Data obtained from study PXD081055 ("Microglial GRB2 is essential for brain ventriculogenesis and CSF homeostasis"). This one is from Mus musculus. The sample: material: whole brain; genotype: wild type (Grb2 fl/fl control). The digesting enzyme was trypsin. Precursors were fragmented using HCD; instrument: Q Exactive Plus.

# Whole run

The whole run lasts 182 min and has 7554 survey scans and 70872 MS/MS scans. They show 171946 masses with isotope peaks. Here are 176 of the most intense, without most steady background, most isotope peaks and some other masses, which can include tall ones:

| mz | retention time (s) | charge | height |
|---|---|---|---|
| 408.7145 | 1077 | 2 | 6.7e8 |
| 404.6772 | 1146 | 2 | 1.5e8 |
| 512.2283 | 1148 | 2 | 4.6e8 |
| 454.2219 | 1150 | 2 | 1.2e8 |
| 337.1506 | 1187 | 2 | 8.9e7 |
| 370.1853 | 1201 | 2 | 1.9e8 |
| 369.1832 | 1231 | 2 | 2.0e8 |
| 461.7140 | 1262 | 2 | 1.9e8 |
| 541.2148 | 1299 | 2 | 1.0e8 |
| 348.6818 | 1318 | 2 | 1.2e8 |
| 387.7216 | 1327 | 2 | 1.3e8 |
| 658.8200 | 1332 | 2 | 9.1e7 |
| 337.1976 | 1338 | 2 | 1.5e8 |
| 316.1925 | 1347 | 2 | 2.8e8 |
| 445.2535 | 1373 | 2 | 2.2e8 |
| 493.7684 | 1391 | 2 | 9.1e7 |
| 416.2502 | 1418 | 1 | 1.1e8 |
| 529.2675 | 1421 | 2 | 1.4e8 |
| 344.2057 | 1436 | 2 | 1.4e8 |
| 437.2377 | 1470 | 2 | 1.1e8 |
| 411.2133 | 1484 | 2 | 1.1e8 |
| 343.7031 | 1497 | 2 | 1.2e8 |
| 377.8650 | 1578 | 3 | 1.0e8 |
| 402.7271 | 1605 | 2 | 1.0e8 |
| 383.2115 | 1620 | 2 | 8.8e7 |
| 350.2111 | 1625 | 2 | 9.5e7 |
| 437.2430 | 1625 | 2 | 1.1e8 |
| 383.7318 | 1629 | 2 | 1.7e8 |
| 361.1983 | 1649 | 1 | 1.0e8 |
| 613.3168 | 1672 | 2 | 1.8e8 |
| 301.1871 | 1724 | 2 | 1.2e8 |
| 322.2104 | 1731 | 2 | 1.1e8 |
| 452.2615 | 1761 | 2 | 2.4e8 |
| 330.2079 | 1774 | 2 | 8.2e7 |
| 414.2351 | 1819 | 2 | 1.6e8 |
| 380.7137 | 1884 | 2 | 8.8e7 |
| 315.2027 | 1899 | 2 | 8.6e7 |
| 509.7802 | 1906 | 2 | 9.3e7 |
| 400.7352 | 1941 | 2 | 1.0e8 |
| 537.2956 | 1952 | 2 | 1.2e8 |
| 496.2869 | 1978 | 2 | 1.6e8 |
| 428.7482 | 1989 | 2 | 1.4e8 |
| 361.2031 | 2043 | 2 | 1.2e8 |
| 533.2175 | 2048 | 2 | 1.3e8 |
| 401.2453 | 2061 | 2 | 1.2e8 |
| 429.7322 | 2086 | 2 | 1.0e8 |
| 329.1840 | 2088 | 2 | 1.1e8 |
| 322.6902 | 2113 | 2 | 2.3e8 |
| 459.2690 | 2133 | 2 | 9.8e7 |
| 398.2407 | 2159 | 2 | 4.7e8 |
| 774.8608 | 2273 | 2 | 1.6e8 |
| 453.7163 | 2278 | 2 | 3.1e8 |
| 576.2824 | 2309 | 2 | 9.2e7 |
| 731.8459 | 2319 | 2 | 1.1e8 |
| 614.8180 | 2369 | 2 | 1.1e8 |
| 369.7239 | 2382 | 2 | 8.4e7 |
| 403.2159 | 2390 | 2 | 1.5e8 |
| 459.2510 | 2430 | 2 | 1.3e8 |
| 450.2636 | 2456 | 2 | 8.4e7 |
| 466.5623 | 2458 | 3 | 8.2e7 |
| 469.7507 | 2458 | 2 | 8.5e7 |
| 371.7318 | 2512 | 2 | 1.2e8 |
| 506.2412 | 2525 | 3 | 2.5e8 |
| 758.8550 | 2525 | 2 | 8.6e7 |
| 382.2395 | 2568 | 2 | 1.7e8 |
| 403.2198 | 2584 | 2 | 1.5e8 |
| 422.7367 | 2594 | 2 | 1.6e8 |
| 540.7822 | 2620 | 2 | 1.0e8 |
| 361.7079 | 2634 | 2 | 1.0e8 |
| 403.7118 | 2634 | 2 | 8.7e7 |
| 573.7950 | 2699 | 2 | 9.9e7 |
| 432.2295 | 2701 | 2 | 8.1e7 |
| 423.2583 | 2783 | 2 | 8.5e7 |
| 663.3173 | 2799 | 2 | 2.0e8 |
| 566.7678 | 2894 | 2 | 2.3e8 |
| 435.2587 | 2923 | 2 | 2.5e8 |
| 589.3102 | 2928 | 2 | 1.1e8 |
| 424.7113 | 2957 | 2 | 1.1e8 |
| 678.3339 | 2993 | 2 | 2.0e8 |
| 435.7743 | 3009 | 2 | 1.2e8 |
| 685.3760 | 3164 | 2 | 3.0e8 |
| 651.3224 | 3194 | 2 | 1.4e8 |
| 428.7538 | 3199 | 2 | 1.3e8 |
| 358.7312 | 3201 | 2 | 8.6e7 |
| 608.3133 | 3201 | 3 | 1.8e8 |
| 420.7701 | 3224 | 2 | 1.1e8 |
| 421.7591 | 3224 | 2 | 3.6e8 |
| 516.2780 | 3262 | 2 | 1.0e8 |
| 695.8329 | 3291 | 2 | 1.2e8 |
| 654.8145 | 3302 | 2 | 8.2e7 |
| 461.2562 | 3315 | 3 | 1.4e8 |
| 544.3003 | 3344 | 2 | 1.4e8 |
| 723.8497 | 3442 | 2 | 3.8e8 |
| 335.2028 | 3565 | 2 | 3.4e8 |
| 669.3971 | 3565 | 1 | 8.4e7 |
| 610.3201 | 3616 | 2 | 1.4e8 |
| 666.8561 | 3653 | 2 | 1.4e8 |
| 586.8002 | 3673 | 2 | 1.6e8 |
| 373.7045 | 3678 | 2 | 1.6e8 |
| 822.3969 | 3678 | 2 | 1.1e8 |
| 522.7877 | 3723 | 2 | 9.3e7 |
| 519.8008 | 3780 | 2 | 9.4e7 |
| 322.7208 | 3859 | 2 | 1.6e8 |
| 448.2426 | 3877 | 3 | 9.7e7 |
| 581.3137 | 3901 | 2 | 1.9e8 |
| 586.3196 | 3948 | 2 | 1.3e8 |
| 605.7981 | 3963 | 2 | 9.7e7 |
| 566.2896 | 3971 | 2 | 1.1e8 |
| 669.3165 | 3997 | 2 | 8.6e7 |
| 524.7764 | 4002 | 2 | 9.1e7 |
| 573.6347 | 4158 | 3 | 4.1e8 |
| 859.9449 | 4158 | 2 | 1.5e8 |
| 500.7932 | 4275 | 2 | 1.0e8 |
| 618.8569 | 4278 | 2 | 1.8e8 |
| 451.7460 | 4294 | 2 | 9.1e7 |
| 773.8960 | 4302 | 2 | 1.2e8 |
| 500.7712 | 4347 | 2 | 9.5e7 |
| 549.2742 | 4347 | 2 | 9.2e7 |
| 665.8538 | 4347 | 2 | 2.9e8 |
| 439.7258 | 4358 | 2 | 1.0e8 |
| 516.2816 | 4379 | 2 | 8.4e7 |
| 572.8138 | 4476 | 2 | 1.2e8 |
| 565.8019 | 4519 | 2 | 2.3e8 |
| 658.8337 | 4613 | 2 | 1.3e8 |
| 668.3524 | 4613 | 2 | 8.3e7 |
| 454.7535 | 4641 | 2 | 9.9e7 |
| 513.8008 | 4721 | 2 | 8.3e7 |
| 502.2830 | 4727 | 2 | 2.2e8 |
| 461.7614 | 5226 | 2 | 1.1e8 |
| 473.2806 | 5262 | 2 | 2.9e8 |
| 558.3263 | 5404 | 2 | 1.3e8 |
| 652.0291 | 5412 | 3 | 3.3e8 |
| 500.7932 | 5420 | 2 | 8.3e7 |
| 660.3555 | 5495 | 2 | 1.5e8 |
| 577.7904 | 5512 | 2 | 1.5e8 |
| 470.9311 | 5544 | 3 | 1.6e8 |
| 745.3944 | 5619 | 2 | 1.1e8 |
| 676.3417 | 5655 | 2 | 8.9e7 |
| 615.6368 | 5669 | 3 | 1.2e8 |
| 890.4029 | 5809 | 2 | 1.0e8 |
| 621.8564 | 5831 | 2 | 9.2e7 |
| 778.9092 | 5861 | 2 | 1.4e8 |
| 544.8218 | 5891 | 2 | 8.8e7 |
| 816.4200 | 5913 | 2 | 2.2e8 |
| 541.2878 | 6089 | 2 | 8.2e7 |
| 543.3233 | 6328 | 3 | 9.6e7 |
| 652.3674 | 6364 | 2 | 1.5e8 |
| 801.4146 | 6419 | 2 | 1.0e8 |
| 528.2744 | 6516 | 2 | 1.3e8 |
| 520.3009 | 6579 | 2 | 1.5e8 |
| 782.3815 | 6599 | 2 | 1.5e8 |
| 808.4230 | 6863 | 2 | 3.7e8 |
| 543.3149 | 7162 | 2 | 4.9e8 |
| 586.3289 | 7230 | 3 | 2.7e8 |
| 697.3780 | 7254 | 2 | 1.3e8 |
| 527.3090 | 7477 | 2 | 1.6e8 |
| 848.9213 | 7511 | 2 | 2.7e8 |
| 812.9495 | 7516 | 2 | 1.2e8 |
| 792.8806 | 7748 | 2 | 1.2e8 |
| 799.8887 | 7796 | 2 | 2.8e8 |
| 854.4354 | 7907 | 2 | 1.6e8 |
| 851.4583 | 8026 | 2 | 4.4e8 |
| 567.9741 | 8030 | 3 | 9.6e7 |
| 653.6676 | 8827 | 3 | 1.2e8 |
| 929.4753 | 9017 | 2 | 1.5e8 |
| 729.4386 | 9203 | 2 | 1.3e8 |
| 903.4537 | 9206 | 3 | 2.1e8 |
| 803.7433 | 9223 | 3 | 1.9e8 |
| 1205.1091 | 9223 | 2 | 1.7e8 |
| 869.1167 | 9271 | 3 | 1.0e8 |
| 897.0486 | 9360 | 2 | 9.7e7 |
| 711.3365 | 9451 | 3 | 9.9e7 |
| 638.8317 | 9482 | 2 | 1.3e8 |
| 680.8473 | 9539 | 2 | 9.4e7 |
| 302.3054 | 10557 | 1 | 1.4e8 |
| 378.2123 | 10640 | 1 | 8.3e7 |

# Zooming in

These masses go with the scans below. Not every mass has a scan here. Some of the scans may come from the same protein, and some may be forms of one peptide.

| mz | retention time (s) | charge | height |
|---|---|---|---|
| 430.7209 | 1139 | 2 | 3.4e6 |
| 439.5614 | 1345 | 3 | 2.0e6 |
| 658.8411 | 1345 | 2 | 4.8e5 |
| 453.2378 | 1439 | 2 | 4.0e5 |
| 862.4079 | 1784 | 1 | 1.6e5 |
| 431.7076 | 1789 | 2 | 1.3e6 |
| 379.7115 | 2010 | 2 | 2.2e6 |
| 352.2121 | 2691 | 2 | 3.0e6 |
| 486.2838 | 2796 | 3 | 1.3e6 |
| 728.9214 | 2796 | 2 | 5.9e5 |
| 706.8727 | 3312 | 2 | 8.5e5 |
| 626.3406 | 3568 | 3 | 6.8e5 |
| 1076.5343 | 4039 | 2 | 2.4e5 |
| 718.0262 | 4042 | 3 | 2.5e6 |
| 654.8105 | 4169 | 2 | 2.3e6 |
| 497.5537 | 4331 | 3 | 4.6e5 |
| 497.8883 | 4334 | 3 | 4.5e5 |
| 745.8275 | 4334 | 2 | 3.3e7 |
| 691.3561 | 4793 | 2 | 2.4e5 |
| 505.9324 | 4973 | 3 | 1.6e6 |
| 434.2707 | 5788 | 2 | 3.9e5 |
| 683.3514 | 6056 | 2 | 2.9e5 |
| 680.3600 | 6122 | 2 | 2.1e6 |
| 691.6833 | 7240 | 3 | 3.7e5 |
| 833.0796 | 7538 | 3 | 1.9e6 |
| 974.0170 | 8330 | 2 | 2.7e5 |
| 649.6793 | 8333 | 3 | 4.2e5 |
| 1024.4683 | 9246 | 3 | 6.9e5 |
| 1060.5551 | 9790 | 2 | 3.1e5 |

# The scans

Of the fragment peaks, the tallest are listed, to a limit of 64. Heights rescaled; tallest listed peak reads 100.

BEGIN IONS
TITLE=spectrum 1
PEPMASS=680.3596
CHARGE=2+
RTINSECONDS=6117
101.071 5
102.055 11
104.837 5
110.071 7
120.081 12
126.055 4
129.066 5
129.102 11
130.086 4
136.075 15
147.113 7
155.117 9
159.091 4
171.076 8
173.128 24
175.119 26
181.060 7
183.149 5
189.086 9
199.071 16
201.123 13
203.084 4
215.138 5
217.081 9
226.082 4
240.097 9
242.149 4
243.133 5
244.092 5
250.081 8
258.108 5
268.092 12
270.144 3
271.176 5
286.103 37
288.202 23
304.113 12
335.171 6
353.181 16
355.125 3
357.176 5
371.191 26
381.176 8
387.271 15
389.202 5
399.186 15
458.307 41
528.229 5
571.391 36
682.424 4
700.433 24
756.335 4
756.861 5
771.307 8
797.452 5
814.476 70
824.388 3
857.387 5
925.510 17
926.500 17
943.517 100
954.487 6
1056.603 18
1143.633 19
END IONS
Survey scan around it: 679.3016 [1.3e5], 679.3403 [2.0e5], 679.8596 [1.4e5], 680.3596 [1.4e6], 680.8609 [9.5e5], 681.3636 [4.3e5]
Marked peaks:
y1 175.119
y2 288.202
y3 387.271
y4 458.307
y5 571.391
y6 700.433
y7 814.476
y8 943.517
y9 1056.603
y10 1143.633
b2 217.081
b3 304.113
y2-NH3 271.176
y6-H2O 682.424
y7-NH3 797.452
y8-H2O 925.510
y8-NH3 926.500
b2-H2O 199.071
b3-H2O 286.103
b4-H2O 399.186
b5-H2O 528.229
b7-H2O 771.307
a1 102.055
a2 189.086
SI-CO internal 173.128
SI internal 201.123
IE-CO internal 215.138
EN-H2O internal 226.082
IE internal 243.133
EN internal 244.092
IEN internal 357.176
Rank 1: ESSIENEIAVLR
How sure: secure
Protein: Calcium/calmodulin-dependent protein kinase type 1D (Camk1d, Q8BW96)

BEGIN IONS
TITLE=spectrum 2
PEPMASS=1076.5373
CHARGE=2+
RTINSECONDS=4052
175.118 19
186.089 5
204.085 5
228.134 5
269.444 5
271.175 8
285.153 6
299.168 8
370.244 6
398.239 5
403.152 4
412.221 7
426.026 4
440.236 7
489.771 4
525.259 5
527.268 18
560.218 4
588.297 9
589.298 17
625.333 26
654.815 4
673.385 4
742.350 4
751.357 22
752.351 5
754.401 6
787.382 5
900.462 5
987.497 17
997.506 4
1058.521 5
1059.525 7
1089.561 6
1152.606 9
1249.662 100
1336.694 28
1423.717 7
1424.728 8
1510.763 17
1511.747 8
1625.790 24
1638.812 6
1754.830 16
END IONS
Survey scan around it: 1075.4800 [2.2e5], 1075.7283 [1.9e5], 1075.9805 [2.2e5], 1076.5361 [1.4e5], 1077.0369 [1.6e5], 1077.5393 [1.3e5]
Marked peaks:
y1 175.118
y4 440.236
y5 527.268
y7 754.401
y11 1152.606
y12 1249.662
y12^2 625.333
y13 1336.694
y14 1423.717
y15 1510.763
y17 1754.830
b3 228.134
b4 299.168
b5 398.239
b17 1625.790
a4 271.175
a5 370.244
GGA internal 186.089
GGAV internal 285.153
y14 13C 1424.728
Rank 1: LGGAVEDSSSPPSTLNLSGAHR
How sure: secure
Protein: Caytaxin (Atcay, Q8BHE3)

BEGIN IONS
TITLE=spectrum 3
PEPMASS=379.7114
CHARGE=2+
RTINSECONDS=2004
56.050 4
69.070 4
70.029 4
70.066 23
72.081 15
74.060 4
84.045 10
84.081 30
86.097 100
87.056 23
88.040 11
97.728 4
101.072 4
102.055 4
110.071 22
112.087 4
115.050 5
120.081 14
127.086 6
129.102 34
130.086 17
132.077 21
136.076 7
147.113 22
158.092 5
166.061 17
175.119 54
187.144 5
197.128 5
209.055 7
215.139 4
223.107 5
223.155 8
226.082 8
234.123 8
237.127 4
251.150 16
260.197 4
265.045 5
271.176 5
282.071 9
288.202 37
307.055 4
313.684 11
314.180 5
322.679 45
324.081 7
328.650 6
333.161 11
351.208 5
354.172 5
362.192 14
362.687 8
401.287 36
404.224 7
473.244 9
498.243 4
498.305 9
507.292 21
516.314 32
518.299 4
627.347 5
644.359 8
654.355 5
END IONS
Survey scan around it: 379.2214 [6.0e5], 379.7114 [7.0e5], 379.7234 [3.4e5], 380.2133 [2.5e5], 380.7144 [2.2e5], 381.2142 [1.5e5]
Marked peaks:
y1 175.119
y2 288.202
y3 401.287
y4 516.314
y1-NH3 158.092
y2-NH3 271.176
y4-H2O 498.305
b3-NH3 226.082
a2 101.072
imm(L/I) 86.097
imm(N) 87.056
imm(D) 88.040
imm(R-NH3) 112.087
Rank 1: GANDILR
How sure: probable
Protein: Very long-chain specific acyl-CoA dehydrogenase, mitochondrial (Acadvl, P50544)

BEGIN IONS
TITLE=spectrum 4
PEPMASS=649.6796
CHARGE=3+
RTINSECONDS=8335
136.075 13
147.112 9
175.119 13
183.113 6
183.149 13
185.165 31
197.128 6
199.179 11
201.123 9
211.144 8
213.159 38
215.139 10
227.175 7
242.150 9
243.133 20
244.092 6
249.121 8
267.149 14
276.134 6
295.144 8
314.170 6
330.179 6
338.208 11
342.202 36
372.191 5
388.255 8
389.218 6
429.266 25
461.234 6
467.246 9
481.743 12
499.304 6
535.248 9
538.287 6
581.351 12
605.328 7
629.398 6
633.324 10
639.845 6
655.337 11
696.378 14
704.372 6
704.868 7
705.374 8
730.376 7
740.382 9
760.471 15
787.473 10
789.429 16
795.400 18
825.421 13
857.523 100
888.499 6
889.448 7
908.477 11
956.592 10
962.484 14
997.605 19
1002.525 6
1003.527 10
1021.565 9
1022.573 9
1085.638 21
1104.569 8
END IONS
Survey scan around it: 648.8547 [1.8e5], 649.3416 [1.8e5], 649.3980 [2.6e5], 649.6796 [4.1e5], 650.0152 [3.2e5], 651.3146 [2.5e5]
Marked peaks:
y1 147.112
y3 388.255
y5 629.398
y6 789.429
y7 888.499
y8 1003.527
y9 1104.569
b2 227.175
b5 633.324
b6 730.376
y15-H2O^2 908.477
b3-NH3 338.208
a2 199.179
a5 605.328
imm(Y) 136.075
Rank 1: LLQDYPITDVC[Carbamidomethyl]QILQK
How sure: secure
Protein: TBC1 domain family member 13 (Tbc1d13, Q8R3D1)
Probable co-eluting peptide: VLEVPPIVYLR [z=2] - y1 175.119, b2 213.159, b3 342.202, y6 760.471, y7 857.523, y8 956.592, y9 1085.638

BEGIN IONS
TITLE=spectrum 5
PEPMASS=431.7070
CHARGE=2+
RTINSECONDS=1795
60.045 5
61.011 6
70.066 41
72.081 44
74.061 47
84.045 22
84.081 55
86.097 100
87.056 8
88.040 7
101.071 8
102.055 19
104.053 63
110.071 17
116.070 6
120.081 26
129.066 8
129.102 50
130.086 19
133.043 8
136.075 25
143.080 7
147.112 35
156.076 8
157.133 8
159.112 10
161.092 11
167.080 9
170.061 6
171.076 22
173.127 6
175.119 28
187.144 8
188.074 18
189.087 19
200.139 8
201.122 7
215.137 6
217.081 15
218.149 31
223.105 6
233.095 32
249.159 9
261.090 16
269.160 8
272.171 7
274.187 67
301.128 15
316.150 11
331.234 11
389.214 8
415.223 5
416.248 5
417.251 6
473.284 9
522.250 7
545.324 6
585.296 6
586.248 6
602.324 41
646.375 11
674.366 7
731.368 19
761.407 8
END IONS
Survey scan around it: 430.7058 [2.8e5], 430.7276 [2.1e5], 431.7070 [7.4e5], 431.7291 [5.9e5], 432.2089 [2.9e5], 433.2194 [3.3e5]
Marked peaks:
y1 175.119
y2 274.187
y3 389.214
y5 602.324
y6 731.368
b2 261.090
y5-NH3 585.296
a2 233.095
imm(V) 72.081
imm(E-H2O) 84.045
imm(N) 87.056
imm(D) 88.040
imm(E) 102.055
imm(M) 104.053
Rank 1: MENVDVR
How sure: secure
Protein: Caytaxin (Atcay, Q8BHE3)

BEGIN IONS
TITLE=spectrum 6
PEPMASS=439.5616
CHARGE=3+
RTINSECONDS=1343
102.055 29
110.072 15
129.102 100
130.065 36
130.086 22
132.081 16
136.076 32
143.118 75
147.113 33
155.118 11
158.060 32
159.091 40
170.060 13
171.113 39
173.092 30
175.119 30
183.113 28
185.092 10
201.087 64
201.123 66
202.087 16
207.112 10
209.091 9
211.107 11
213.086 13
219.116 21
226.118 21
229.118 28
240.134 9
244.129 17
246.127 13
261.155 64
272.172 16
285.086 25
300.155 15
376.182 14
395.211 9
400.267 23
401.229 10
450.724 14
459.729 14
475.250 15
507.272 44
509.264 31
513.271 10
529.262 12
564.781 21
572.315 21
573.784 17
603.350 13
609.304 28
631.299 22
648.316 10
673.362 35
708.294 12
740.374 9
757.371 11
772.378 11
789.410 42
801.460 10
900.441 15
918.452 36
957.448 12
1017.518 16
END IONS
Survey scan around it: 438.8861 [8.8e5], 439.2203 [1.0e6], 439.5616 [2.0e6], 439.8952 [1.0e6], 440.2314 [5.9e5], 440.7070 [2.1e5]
Marked peaks:
y1 147.113
y2 261.155
y3 376.182
y4 475.250
y5 603.350
y7 789.410
y7^2 395.211
y8 918.452
y8^2 459.729
y9 1017.518
y9^2 509.264
y10^2 573.784
y11^2 609.304
b2 171.113
b3 300.155
y1-H2O 129.102
y1-NH3 130.086
y2-NH3 244.129
y7-NH3 772.378
y8-H2O 900.441
y8-H2O^2 450.724
y10-H2O^2 564.781
a2 143.118
imm(E) 102.055
Rank 1: VAEVEGEKVDNK
How sure: secure
Protein: Mitochondrial proton/calcium exchanger protein (Letm1, Q9Z2I0)
Probable co-eluting peptide: WDPDKTGDKPR [z=3] - y1 175.119, y2 272.172, y3 400.267, y5 572.315, y6 673.362, y7 801.460

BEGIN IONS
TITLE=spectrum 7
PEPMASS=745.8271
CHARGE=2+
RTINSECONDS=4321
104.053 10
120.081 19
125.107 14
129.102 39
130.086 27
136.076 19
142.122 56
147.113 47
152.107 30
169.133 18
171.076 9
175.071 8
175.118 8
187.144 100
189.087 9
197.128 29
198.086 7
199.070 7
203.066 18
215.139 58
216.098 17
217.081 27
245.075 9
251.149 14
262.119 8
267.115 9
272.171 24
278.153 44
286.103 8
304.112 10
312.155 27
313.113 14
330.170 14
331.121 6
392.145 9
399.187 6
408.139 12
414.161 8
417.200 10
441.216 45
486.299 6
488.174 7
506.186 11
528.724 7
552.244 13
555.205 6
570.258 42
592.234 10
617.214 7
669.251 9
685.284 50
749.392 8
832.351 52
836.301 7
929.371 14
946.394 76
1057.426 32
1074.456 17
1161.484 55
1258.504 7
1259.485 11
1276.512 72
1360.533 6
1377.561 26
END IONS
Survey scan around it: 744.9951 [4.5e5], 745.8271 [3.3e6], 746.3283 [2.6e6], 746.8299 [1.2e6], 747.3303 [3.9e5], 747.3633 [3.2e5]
Marked peaks:
y1 147.113
y2 278.153
y3 441.216
y4 570.258
y5 685.284
y6 832.351
y7 946.394
y8 1074.456
y9 1161.484
y10 1276.512
y11 1377.561
b2 215.139
b4 417.200
y1-H2O 129.102
y1-NH3 130.086
y4-H2O 552.244
y7-NH3 929.371
y8-NH3 1057.426
y8-H2O^2 528.724
y10-H2O 1258.504
y10-NH3 1259.485
y11-NH3 1360.533
b2-H2O 197.128
b3-H2O 312.155
b4-H2O 399.187
a2 187.144
DS-CO internal 175.071
TD-CO internal 189.087
SQ-H2O internal 198.086
TD-H2O internal 199.070
DS internal 203.066
SQ internal 216.098
TD internal 217.081
DE internal 245.075
NF internal 262.119
TDS-H2O internal 286.103
TDS internal 304.112
FDE internal 392.145
DEY internal 408.139
NFDE internal 506.186
FDEY internal 555.205
imm(M) 104.053
imm(F) 120.081
imm(Y) 136.076
Rank 1: LTDSQNFDEYMK
How sure: secure
Protein: Fatty acid-binding protein, brain (Fabp7, P51880)

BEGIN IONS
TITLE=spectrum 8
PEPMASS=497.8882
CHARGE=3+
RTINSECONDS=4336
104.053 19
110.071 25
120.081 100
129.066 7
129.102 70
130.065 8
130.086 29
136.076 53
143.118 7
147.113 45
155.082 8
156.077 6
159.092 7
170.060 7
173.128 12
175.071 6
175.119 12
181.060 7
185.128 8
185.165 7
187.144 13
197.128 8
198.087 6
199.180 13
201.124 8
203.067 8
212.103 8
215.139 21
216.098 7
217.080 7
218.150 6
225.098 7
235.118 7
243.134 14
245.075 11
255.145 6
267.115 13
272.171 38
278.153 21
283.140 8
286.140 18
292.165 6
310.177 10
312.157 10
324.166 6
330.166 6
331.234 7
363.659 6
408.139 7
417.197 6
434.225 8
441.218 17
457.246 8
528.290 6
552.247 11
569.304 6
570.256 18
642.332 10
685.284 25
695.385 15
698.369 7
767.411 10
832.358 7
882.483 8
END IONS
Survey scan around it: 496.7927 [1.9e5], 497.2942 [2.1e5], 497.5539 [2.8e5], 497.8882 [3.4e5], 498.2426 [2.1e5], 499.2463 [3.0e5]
Marked peaks:
y1 147.113
y2 278.153
y3 441.218
y4 570.256
y5 685.284
y6 832.358
b2 215.139
b3 330.166
b4 417.197
y1-H2O 129.102
y1-NH3 130.086
y4-H2O 552.247
b2-H2O 197.128
b3-H2O 312.157
a2 187.144
DS-CO internal 175.071
SQ-H2O internal 198.087
DS internal 203.067
SQ internal 216.098
TD internal 217.080
DE internal 245.075
DEY internal 408.139
imm(M) 104.053
imm(F) 120.081
imm(Y) 136.076
Rank 1: LTDSQNFDEYMK isolated at M+1
How sure: secure
Protein: Fatty acid-binding protein, brain (Fabp7, P51880)

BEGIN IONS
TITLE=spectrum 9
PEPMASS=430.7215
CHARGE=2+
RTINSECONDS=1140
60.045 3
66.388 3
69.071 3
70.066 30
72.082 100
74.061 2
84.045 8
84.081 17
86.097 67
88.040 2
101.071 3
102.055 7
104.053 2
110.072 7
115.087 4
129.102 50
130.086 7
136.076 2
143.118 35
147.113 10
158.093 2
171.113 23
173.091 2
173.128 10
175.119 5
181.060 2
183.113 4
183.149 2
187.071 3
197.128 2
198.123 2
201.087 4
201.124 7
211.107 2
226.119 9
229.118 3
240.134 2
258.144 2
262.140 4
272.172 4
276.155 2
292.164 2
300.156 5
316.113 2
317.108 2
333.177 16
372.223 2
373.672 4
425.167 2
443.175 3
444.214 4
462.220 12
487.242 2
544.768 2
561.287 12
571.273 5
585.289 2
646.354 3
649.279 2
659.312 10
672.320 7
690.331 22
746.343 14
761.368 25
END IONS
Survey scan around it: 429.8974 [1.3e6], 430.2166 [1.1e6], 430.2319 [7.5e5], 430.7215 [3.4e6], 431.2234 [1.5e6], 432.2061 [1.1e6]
Compared with scan 6, this peptide measures about 456.23 Da lighter. Shared peaks include scan 6's b2, b3 and y1. Shifted by that mass: that scan's y7 to 333.177 (y3 here), y8 to 462.220 (y4 here), y9 to 561.287 (y5 here).
Marked peaks:
y1 147.113
y2 276.155
y3 333.177
y4 462.220
y5 561.287
y6 690.331
y7 761.368
b2 171.113
b3 300.156
b6 585.289
y1-H2O 129.102
y1-NH3 130.086
y2-H2O 258.144
y4-H2O 444.214
y6-H2O 672.320
a2 143.118
AE-CO internal 173.091
EG internal 187.071
AE internal 201.087
EV-CO internal 201.124
EV-H2O internal 211.107
EV internal 229.118
EGE internal 316.113
imm(V) 72.082
imm(E-H2O) 84.045
imm(K-NH3) 84.081
imm(E) 102.055
Rank 1: VAEVEGEK
How sure: secure
Protein: Mitochondrial proton/calcium exchanger protein (Letm1, Q9Z2I0)

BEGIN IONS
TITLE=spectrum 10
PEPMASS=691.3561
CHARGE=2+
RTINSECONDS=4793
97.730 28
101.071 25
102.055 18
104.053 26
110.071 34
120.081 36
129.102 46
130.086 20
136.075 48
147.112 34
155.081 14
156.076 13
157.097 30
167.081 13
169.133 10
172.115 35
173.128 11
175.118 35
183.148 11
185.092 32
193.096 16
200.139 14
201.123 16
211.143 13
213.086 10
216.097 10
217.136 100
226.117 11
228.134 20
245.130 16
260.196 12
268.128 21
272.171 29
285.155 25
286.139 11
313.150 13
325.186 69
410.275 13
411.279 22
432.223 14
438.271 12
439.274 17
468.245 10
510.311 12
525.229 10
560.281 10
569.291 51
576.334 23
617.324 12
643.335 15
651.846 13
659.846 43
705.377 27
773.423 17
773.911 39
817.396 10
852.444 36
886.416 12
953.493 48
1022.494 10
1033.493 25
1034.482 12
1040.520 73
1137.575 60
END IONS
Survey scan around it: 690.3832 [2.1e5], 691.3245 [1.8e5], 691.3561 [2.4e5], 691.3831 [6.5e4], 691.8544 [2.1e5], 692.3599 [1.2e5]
Marked peaks:
y1 147.112
y2 260.196
y5 576.334
y6 705.377
y7 852.444
y8 953.493
y9 1040.520
y10 1137.575
y10^2 569.291
b2 245.130
y1-H2O 129.102
y1-NH3 130.086
y8-H2O^2 468.245
y10-H2O^2 560.281
y11-NH3^2 617.324
a2 217.136
PST-H2O internal 268.128
PST internal 286.139
imm(Q) 101.071
imm(E) 102.055
imm(M) 104.053
imm(F) 120.081
Rank 1: MLPSTFETQSIK
How sure: secure
Protein: Mitochondrial proton/calcium exchanger protein (Letm1, Q9Z2I0)

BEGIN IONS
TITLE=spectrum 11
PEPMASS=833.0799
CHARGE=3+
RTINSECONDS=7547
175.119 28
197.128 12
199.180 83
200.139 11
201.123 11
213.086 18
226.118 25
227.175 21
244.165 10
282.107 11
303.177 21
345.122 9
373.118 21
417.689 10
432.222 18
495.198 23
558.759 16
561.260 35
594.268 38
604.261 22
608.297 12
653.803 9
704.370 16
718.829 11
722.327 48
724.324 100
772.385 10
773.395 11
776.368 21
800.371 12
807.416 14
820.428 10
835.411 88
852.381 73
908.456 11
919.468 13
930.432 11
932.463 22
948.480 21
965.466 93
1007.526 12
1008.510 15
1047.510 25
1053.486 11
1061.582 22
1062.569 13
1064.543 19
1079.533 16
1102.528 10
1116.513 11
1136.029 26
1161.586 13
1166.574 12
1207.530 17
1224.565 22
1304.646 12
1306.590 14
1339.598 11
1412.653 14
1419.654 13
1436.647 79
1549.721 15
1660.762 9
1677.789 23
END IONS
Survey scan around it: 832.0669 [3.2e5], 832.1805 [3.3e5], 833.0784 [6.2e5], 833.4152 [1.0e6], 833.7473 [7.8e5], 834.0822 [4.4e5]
Marked peaks:
y1 175.119
y2 303.177
y3 432.222
y4 561.260
y5 724.324
y6 852.381
y7 965.466
y8 1064.543
y9 1224.565
y10 1339.598
y11 1436.647
y11^2 718.829
y12 1549.721
y13 1677.789
y18^2 1136.029
b2 227.175
b7 820.428
b9 1061.582
y6-H2O^2 417.689
y8-NH3 1047.510
y9-NH3 1207.530
y13-NH3 1660.762
a2 199.180
PD internal 213.086
PDC[Carbamidomethyl] internal 373.118
PMEH internal 495.198
PMEHV internal 594.268
PMEHVQ internal 722.327
Rank 1: LIPMEHVQLPDC[Carbamidomethyl]VLQYEEQR
How sure: secure
Protein: Caytaxin (Atcay, Q8BHE3)

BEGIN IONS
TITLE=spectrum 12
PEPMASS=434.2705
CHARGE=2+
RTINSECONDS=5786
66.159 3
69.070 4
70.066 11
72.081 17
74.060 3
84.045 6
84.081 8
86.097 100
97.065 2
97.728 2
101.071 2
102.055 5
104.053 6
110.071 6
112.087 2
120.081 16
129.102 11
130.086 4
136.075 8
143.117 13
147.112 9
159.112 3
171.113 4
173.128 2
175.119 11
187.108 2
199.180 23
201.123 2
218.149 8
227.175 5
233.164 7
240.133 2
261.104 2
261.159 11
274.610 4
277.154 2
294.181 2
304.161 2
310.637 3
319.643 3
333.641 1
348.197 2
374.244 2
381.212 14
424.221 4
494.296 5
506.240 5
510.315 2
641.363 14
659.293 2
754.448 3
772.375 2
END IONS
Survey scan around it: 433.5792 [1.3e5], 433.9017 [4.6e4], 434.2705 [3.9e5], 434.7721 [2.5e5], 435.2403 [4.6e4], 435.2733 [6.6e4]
Marked peaks:
y1 147.112
y2 218.149
y3 381.212
y4 494.296
y5 641.363
y6 754.448
b2 227.175
b3 374.244
y1-H2O 129.102
y1-NH3 130.086
y2-NH3 201.123
a2 199.180
LF-CO internal 233.164
LF internal 261.159
IY internal 277.154
FIY internal 424.221
imm(K-NH3) 84.081
imm(L/I) 86.097
imm(F) 120.081
imm(Y) 136.075
Rank 1: ILFIYAK
How sure: secure
Protein: TBC1 domain family member 13 (Tbc1d13, Q8R3D1)

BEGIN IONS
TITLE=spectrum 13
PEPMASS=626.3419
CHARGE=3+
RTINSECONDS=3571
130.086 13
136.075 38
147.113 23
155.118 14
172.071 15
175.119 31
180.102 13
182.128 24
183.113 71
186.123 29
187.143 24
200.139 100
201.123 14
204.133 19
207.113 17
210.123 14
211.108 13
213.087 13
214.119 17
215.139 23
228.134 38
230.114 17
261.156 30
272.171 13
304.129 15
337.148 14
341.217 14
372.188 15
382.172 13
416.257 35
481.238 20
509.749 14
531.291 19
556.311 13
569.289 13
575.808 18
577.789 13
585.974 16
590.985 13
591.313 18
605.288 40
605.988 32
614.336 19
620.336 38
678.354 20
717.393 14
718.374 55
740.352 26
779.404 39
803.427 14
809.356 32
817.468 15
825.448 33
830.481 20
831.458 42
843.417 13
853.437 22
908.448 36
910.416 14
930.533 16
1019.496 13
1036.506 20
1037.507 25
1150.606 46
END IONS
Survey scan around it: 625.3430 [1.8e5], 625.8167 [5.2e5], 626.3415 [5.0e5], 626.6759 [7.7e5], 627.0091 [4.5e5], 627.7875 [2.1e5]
Marked peaks: none
Rank 1: unknown

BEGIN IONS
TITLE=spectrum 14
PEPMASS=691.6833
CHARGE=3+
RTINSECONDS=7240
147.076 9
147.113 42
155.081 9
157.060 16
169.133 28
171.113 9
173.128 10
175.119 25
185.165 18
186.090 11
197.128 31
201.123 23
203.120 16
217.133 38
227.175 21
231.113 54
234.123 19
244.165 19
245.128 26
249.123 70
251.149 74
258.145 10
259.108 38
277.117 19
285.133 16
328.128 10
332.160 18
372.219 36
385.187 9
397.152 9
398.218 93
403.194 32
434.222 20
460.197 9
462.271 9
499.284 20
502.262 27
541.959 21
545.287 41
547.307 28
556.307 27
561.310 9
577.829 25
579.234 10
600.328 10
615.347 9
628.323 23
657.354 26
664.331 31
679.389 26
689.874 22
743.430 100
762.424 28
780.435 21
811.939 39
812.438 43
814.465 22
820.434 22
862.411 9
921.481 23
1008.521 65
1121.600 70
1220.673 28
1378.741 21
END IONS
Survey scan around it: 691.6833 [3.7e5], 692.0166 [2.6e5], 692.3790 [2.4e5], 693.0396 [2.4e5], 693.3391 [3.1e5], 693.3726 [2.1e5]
Marked peaks:
y1 147.113
y7 820.434
y8 921.481
y9 1008.521
y10 1121.600
y10^2 561.310
y11 1220.673
y13 1378.741
y13^2 689.874
y15^2 811.939
b2 277.117
b2-H2O 259.108
a2 249.123
SAV internal 258.145
SPF internal 332.160
PFSA internal 403.194
PFSAV internal 502.262
PFSAVI internal 615.347
y15^2 13C 812.438
Rank 1: EFSSPFSAVISTSEKDTIK
How sure: secure
Protein: Inositol polyphosphate 1-phosphatase (Inpp1, P49442)

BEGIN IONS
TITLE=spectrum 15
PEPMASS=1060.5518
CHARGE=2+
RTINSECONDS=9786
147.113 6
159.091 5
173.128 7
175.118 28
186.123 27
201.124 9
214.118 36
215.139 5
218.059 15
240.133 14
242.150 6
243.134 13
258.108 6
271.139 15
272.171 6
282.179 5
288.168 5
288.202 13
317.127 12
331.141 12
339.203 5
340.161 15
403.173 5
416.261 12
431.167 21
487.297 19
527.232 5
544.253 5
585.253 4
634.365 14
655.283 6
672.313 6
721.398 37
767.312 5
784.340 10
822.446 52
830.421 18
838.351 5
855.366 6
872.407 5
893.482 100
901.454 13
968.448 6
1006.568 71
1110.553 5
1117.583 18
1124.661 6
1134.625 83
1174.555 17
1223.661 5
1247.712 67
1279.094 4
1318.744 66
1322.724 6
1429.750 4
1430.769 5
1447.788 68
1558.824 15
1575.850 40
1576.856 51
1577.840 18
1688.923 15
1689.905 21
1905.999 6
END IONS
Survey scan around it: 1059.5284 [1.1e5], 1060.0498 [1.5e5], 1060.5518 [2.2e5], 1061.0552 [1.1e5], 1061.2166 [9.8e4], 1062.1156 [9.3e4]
Marked peaks: none
Rank 1: unidentified

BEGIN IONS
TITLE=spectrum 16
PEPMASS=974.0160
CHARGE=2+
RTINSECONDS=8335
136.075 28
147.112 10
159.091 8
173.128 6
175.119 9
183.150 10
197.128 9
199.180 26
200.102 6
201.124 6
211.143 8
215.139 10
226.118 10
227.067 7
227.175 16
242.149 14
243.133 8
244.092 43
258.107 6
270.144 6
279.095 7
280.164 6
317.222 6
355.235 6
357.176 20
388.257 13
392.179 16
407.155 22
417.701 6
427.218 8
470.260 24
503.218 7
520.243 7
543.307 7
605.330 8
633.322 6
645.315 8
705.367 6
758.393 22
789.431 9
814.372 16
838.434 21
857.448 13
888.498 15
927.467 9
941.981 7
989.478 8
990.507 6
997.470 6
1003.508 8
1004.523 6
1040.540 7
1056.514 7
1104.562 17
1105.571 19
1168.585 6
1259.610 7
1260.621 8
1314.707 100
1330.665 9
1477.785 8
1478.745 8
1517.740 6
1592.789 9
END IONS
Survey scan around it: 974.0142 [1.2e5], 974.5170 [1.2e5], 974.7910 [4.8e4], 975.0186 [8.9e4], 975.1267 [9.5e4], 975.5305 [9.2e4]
Same neutral mass as scan 4, in a different charge state and at about the same time. Shared peaks include scan 4's b2, b5, y1, y3, y6, y7, y8 and y9.
Marked peaks:
y1 147.112
y3 388.257
y6 789.431
y7 888.498
y8 1003.508
y9 1104.562
y11 1314.707
y12 1477.785
y13 1592.789
b2 227.175
b3 355.235
b4 470.260
b5 633.322
b8-NH3 927.467
a2 199.180
a5 605.330
LQD internal 357.176
QDY internal 407.155
PITD internal 427.218
LQDY internal 520.243
imm(Y) 136.075
y9 13C 1105.571
Rank 1: LLQDYPITDVC[Carbamidomethyl]QILQK
How sure: secure
Protein: TBC1 domain family member 13 (Tbc1d13, Q8R3D1)

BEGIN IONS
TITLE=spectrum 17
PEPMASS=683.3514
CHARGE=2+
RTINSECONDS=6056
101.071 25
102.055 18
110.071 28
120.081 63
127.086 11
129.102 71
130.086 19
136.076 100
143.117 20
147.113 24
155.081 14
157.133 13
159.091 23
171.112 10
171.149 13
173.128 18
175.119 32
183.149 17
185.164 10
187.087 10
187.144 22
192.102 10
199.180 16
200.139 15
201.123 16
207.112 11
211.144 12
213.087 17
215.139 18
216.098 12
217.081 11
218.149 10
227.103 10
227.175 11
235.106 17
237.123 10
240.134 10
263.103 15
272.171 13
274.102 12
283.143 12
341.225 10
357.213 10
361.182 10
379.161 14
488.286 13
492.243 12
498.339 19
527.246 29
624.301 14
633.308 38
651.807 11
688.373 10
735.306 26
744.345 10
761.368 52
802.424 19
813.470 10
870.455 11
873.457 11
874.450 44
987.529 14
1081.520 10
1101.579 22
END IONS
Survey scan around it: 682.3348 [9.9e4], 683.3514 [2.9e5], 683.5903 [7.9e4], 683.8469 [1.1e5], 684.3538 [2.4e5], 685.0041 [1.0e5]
Marked peaks:
y1 175.119
y5 633.308
y6 761.368
y7 874.450
y8 987.529
y9 1101.579
b3 379.161
b4 492.243
y6-NH3 744.345
a2 237.123
imm(Q) 101.071
imm(Y) 136.076
imm(W) 159.091
Rank 1: YTNLLQGWQSR
How sure: secure
Protein: Oxysterol-binding protein-related protein 10 (Osbpl10, S4R1M9)

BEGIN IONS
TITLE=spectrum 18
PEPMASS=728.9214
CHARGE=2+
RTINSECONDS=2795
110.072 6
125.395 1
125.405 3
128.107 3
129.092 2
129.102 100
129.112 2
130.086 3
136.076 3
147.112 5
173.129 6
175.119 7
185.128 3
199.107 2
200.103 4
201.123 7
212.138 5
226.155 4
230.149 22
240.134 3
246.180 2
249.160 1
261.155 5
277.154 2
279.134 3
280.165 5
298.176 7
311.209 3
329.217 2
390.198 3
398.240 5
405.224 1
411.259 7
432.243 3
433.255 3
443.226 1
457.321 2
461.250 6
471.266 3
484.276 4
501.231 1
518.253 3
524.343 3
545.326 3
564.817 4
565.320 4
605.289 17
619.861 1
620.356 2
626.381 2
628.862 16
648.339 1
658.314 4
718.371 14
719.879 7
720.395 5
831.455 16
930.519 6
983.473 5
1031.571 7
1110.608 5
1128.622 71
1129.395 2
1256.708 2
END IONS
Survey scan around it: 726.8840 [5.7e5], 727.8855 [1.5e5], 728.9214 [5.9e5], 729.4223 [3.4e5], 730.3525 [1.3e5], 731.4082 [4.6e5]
Marked peaks:
y1 147.112
y3 261.155
y4 390.198
y5 518.253
y6 605.289
y7 718.371
y8 831.455
y9 930.519
y10 1031.571
y11 1128.622
y11^2 564.817
y12 1256.708
y12^2 628.862
b2 201.123
b3 329.217
b6 626.381
y1-H2O 129.102
y1-NH3 130.086
y5-NH3 501.231
y11-H2O 1110.608
y12-H2O^2 619.861
b3-H2O 311.209
a2 173.129
PT internal 199.107
TK-H2O internal 212.138
KP internal 226.155
TK internal 230.149
PTV-H2O internal 280.165
PTV internal 298.176
PTVI internal 411.259
PTVII internal 524.343
y11^2 13C 565.320
Rank 1: VTKPTVIISQEGGK
How sure: secure
Protein: Fatty acid-binding protein, brain (Fabp7, P51880)

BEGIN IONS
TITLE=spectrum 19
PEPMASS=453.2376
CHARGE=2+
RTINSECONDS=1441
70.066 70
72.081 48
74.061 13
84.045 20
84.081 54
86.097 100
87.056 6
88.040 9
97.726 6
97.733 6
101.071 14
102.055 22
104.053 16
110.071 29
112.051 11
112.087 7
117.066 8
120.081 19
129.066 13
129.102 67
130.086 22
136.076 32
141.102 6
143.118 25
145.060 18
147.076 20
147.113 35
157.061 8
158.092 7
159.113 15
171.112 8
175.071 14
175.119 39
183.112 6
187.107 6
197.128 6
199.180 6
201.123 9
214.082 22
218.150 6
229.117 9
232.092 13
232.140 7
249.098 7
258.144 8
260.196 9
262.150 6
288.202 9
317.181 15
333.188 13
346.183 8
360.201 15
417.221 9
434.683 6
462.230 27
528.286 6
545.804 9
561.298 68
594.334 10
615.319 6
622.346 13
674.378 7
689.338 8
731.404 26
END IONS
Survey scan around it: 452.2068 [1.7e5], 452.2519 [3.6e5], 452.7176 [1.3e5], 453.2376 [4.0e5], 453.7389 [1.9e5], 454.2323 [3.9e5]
Marked peaks:
y1 175.119
y2 262.150
y3 333.188
y4 462.230
y5 561.298
y6 674.378
y7 731.404
b2 175.071
b3 232.092
y1-NH3 158.092
b2-H2O 157.061
b3-H2O 214.082
a2 147.076
SGI internal 258.144
imm(V) 72.081
imm(E-H2O) 84.045
imm(L/I) 86.097
imm(E) 102.055
imm(R-NH3) 112.087
Rank 1: SSGIVEASR
How sure: secure
Protein: RING finger protein 141 (Rnf141, Q99MB7)

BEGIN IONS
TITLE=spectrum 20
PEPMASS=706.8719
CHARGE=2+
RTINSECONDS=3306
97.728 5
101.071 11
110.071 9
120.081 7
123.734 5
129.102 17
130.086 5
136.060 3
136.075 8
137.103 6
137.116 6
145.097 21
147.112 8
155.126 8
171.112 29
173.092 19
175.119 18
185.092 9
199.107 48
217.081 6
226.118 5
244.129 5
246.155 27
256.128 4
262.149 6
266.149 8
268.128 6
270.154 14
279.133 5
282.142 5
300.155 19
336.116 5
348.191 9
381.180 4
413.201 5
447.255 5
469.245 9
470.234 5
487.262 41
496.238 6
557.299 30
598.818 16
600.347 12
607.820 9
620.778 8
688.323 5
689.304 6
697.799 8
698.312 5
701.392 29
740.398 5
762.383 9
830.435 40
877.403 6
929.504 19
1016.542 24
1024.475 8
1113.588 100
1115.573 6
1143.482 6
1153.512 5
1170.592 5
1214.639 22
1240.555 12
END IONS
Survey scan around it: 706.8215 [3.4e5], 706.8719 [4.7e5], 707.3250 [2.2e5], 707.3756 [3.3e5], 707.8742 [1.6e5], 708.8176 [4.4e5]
Marked peaks:
y1 175.119
y2 262.149
y4 487.262
y5 600.347
y6 701.392
y7 830.435
y8 929.504
y9 1016.542
y10 1113.588
y10^2 557.299
y11 1214.639
y11^2 607.820
b2 199.107
b3 300.155
y4-NH3 470.234
y11-H2O^2 598.818
b3-H2O 282.142
a2 171.112
PS internal 185.092
PQ internal 226.118
PSVE internal 413.201
imm(Q) 101.071
Rank 1: TPTPSVETLPQSR
How sure: secure
Protein: Calmodulin-regulated spectrin-associated protein 1 (Camsap1, A2AHC3)

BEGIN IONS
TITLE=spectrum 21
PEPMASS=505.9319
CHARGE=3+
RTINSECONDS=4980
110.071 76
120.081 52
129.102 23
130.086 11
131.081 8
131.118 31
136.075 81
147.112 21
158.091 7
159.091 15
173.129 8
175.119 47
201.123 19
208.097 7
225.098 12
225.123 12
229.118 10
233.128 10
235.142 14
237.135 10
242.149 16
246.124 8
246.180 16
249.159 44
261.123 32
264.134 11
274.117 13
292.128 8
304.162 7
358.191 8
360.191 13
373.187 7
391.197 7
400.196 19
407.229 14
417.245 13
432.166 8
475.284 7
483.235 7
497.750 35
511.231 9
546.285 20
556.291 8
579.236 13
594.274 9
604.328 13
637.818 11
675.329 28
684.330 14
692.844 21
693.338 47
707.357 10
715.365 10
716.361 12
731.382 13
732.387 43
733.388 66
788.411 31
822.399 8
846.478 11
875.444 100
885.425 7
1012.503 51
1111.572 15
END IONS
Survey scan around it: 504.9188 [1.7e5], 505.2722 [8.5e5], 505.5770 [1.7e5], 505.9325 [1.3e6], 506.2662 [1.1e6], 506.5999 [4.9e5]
Marked peaks:
y1 175.119
y2 304.162
y3 417.245
y4 546.285
y5 675.329
y6 788.411
y7 875.444
y8 1012.503
y9 1111.572
y9^2 556.291
y10^2 637.818
b2 242.149
y1-NH3 158.091
y8-H2O^2 497.750
y11-H2O^2 692.844
y11-NH3^2 693.338
b2-NH3 225.123
SL-CO internal 173.129
SL internal 201.123
HS internal 225.098
VH internal 237.135
QY-CO internal 264.134
QY internal 292.128
QYV internal 391.197
YVH internal 400.196
imm(H) 110.071
imm(Y) 136.075
Rank 1: IQYVHSLEELER
How sure: secure
Protein: Caytaxin (Atcay, Q8BHE3)

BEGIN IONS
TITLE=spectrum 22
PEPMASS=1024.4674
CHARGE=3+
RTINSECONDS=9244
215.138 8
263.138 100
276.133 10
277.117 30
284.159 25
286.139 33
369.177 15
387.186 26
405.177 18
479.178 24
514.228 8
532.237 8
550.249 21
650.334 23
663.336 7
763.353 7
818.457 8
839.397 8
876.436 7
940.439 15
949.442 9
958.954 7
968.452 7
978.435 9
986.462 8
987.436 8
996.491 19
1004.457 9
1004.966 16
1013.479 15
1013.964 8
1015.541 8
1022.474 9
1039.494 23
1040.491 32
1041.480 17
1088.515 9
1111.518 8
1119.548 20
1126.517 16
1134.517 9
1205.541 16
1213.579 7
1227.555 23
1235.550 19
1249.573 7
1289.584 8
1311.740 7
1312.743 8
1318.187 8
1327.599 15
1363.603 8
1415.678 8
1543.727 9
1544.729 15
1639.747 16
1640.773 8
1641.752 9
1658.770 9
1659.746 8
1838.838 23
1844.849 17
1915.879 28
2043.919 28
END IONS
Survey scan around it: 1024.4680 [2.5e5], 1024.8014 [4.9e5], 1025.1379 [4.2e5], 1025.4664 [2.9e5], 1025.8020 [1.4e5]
Marked peaks:
y2 263.138
y11 1227.555
b11 1205.541
b13 1415.678
b14 1543.727
b15 1658.770
b16 1844.849
b17 1915.879
b18 2043.919
b18^2 1022.474
b3-H2O 286.139
b4-H2O 387.186
b5-H2O 550.249
b6-H2O 663.336
b14-H2O^2 763.353
b15-H2O 1640.773
b15-NH3 1641.752
b18-H2O^2 1013.479
b18-NH3^2 1013.964
QF internal 276.133
FE internal 277.117
QFE internal 405.177
FESD internal 479.178
b14 13C 1544.729
Rank 1: TTTTYLDNGTHPIQDWAQFESDSSLFP
How sure: probable
Protein: Calcium channel, voltage-dependent, beta subunit associated regulatory protein (Cbarp, E9Q6U0)

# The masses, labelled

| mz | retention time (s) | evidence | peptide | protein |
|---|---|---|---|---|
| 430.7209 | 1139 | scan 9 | VAEVEGEK | Letm1 |
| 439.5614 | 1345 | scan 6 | VAEVEGEKVDNK | Letm1 |
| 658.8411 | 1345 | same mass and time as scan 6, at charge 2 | VAEVEGEKVDNK | Letm1 |
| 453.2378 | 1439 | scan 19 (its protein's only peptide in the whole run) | SSGIVEASR | Rnf141 (rests on one peptide) |
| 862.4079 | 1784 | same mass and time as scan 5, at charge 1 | MENVDVR | Atcay |
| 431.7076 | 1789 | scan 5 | MENVDVR | Atcay |
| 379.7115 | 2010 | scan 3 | GANDILR | Acadvl |
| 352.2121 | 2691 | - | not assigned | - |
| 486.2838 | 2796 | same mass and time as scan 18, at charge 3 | VTKPTVIISQEGGK | Fabp7 |
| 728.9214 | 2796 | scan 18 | VTKPTVIISQEGGK | Fabp7 |
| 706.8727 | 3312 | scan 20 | TPTPSVETLPQSR | Camsap1 |
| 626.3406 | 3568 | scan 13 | not assigned | - |
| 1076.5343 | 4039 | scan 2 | LGGAVEDSSSPPSTLNLSGAHR | Atcay |
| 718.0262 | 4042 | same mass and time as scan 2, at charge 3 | LGGAVEDSSSPPSTLNLSGAHR | Atcay |
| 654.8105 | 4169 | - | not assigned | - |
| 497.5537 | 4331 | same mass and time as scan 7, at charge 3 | LTDSQNFDEYMK | Fabp7 |
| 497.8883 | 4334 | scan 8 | LTDSQNFDEYMK isolated at M+1 | Fabp7 |
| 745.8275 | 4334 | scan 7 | LTDSQNFDEYMK | Fabp7 |
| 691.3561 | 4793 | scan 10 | MLPSTFETQSIK | Letm1 |
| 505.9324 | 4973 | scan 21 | IQYVHSLEELER | Atcay |
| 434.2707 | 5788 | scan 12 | ILFIYAK | Tbc1d13 |
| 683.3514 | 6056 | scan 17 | YTNLLQGWQSR | Osbpl10 |
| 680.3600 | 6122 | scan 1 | ESSIENEIAVLR | Camk1d |
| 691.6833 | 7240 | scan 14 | EFSSPFSAVISTSEKDTIK | Inpp1 |
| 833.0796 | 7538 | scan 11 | LIPMEHVQLPDC[Carbamidomethyl]VLQYEEQR | Atcay |
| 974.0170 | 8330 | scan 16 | LLQDYPITDVC[Carbamidomethyl]QILQK | Tbc1d13 |
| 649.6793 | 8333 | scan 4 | LLQDYPITDVC[Carbamidomethyl]QILQK | Tbc1d13 |
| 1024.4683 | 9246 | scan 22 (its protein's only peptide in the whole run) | TTTTYLDNGTHPIQDWAQFESDSSLFP | Cbarp (rests on one peptide) |
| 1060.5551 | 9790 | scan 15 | not assigned | - |

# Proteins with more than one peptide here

- Scans 2, 5, 11 and 21: 4 peptides of Caytaxin (Atcay, Q8BHE3). These scans cover residues 10-16, 37-58 and 296-327 of its 372 residues.
- Scans 4, 12 and 16: 2 peptides of TBC1 domain family member 13 (Tbc1d13, Q8R3D1). These scans cover residues 214-220 and 377-392 of its 400 residues.
- Scans 6, 9 and 10: 3 peptides of Mitochondrial proton/calcium exchanger protein (Letm1, Q9Z2I0). These scans cover residues 234-245 and 451-462 of its 738 residues.
- Scans 7, 8 and 18: 2 peptides of Fatty acid-binding protein, brain (Fabp7, P51880). These scans cover residues 11-22 and 36-49 of its 132 residues.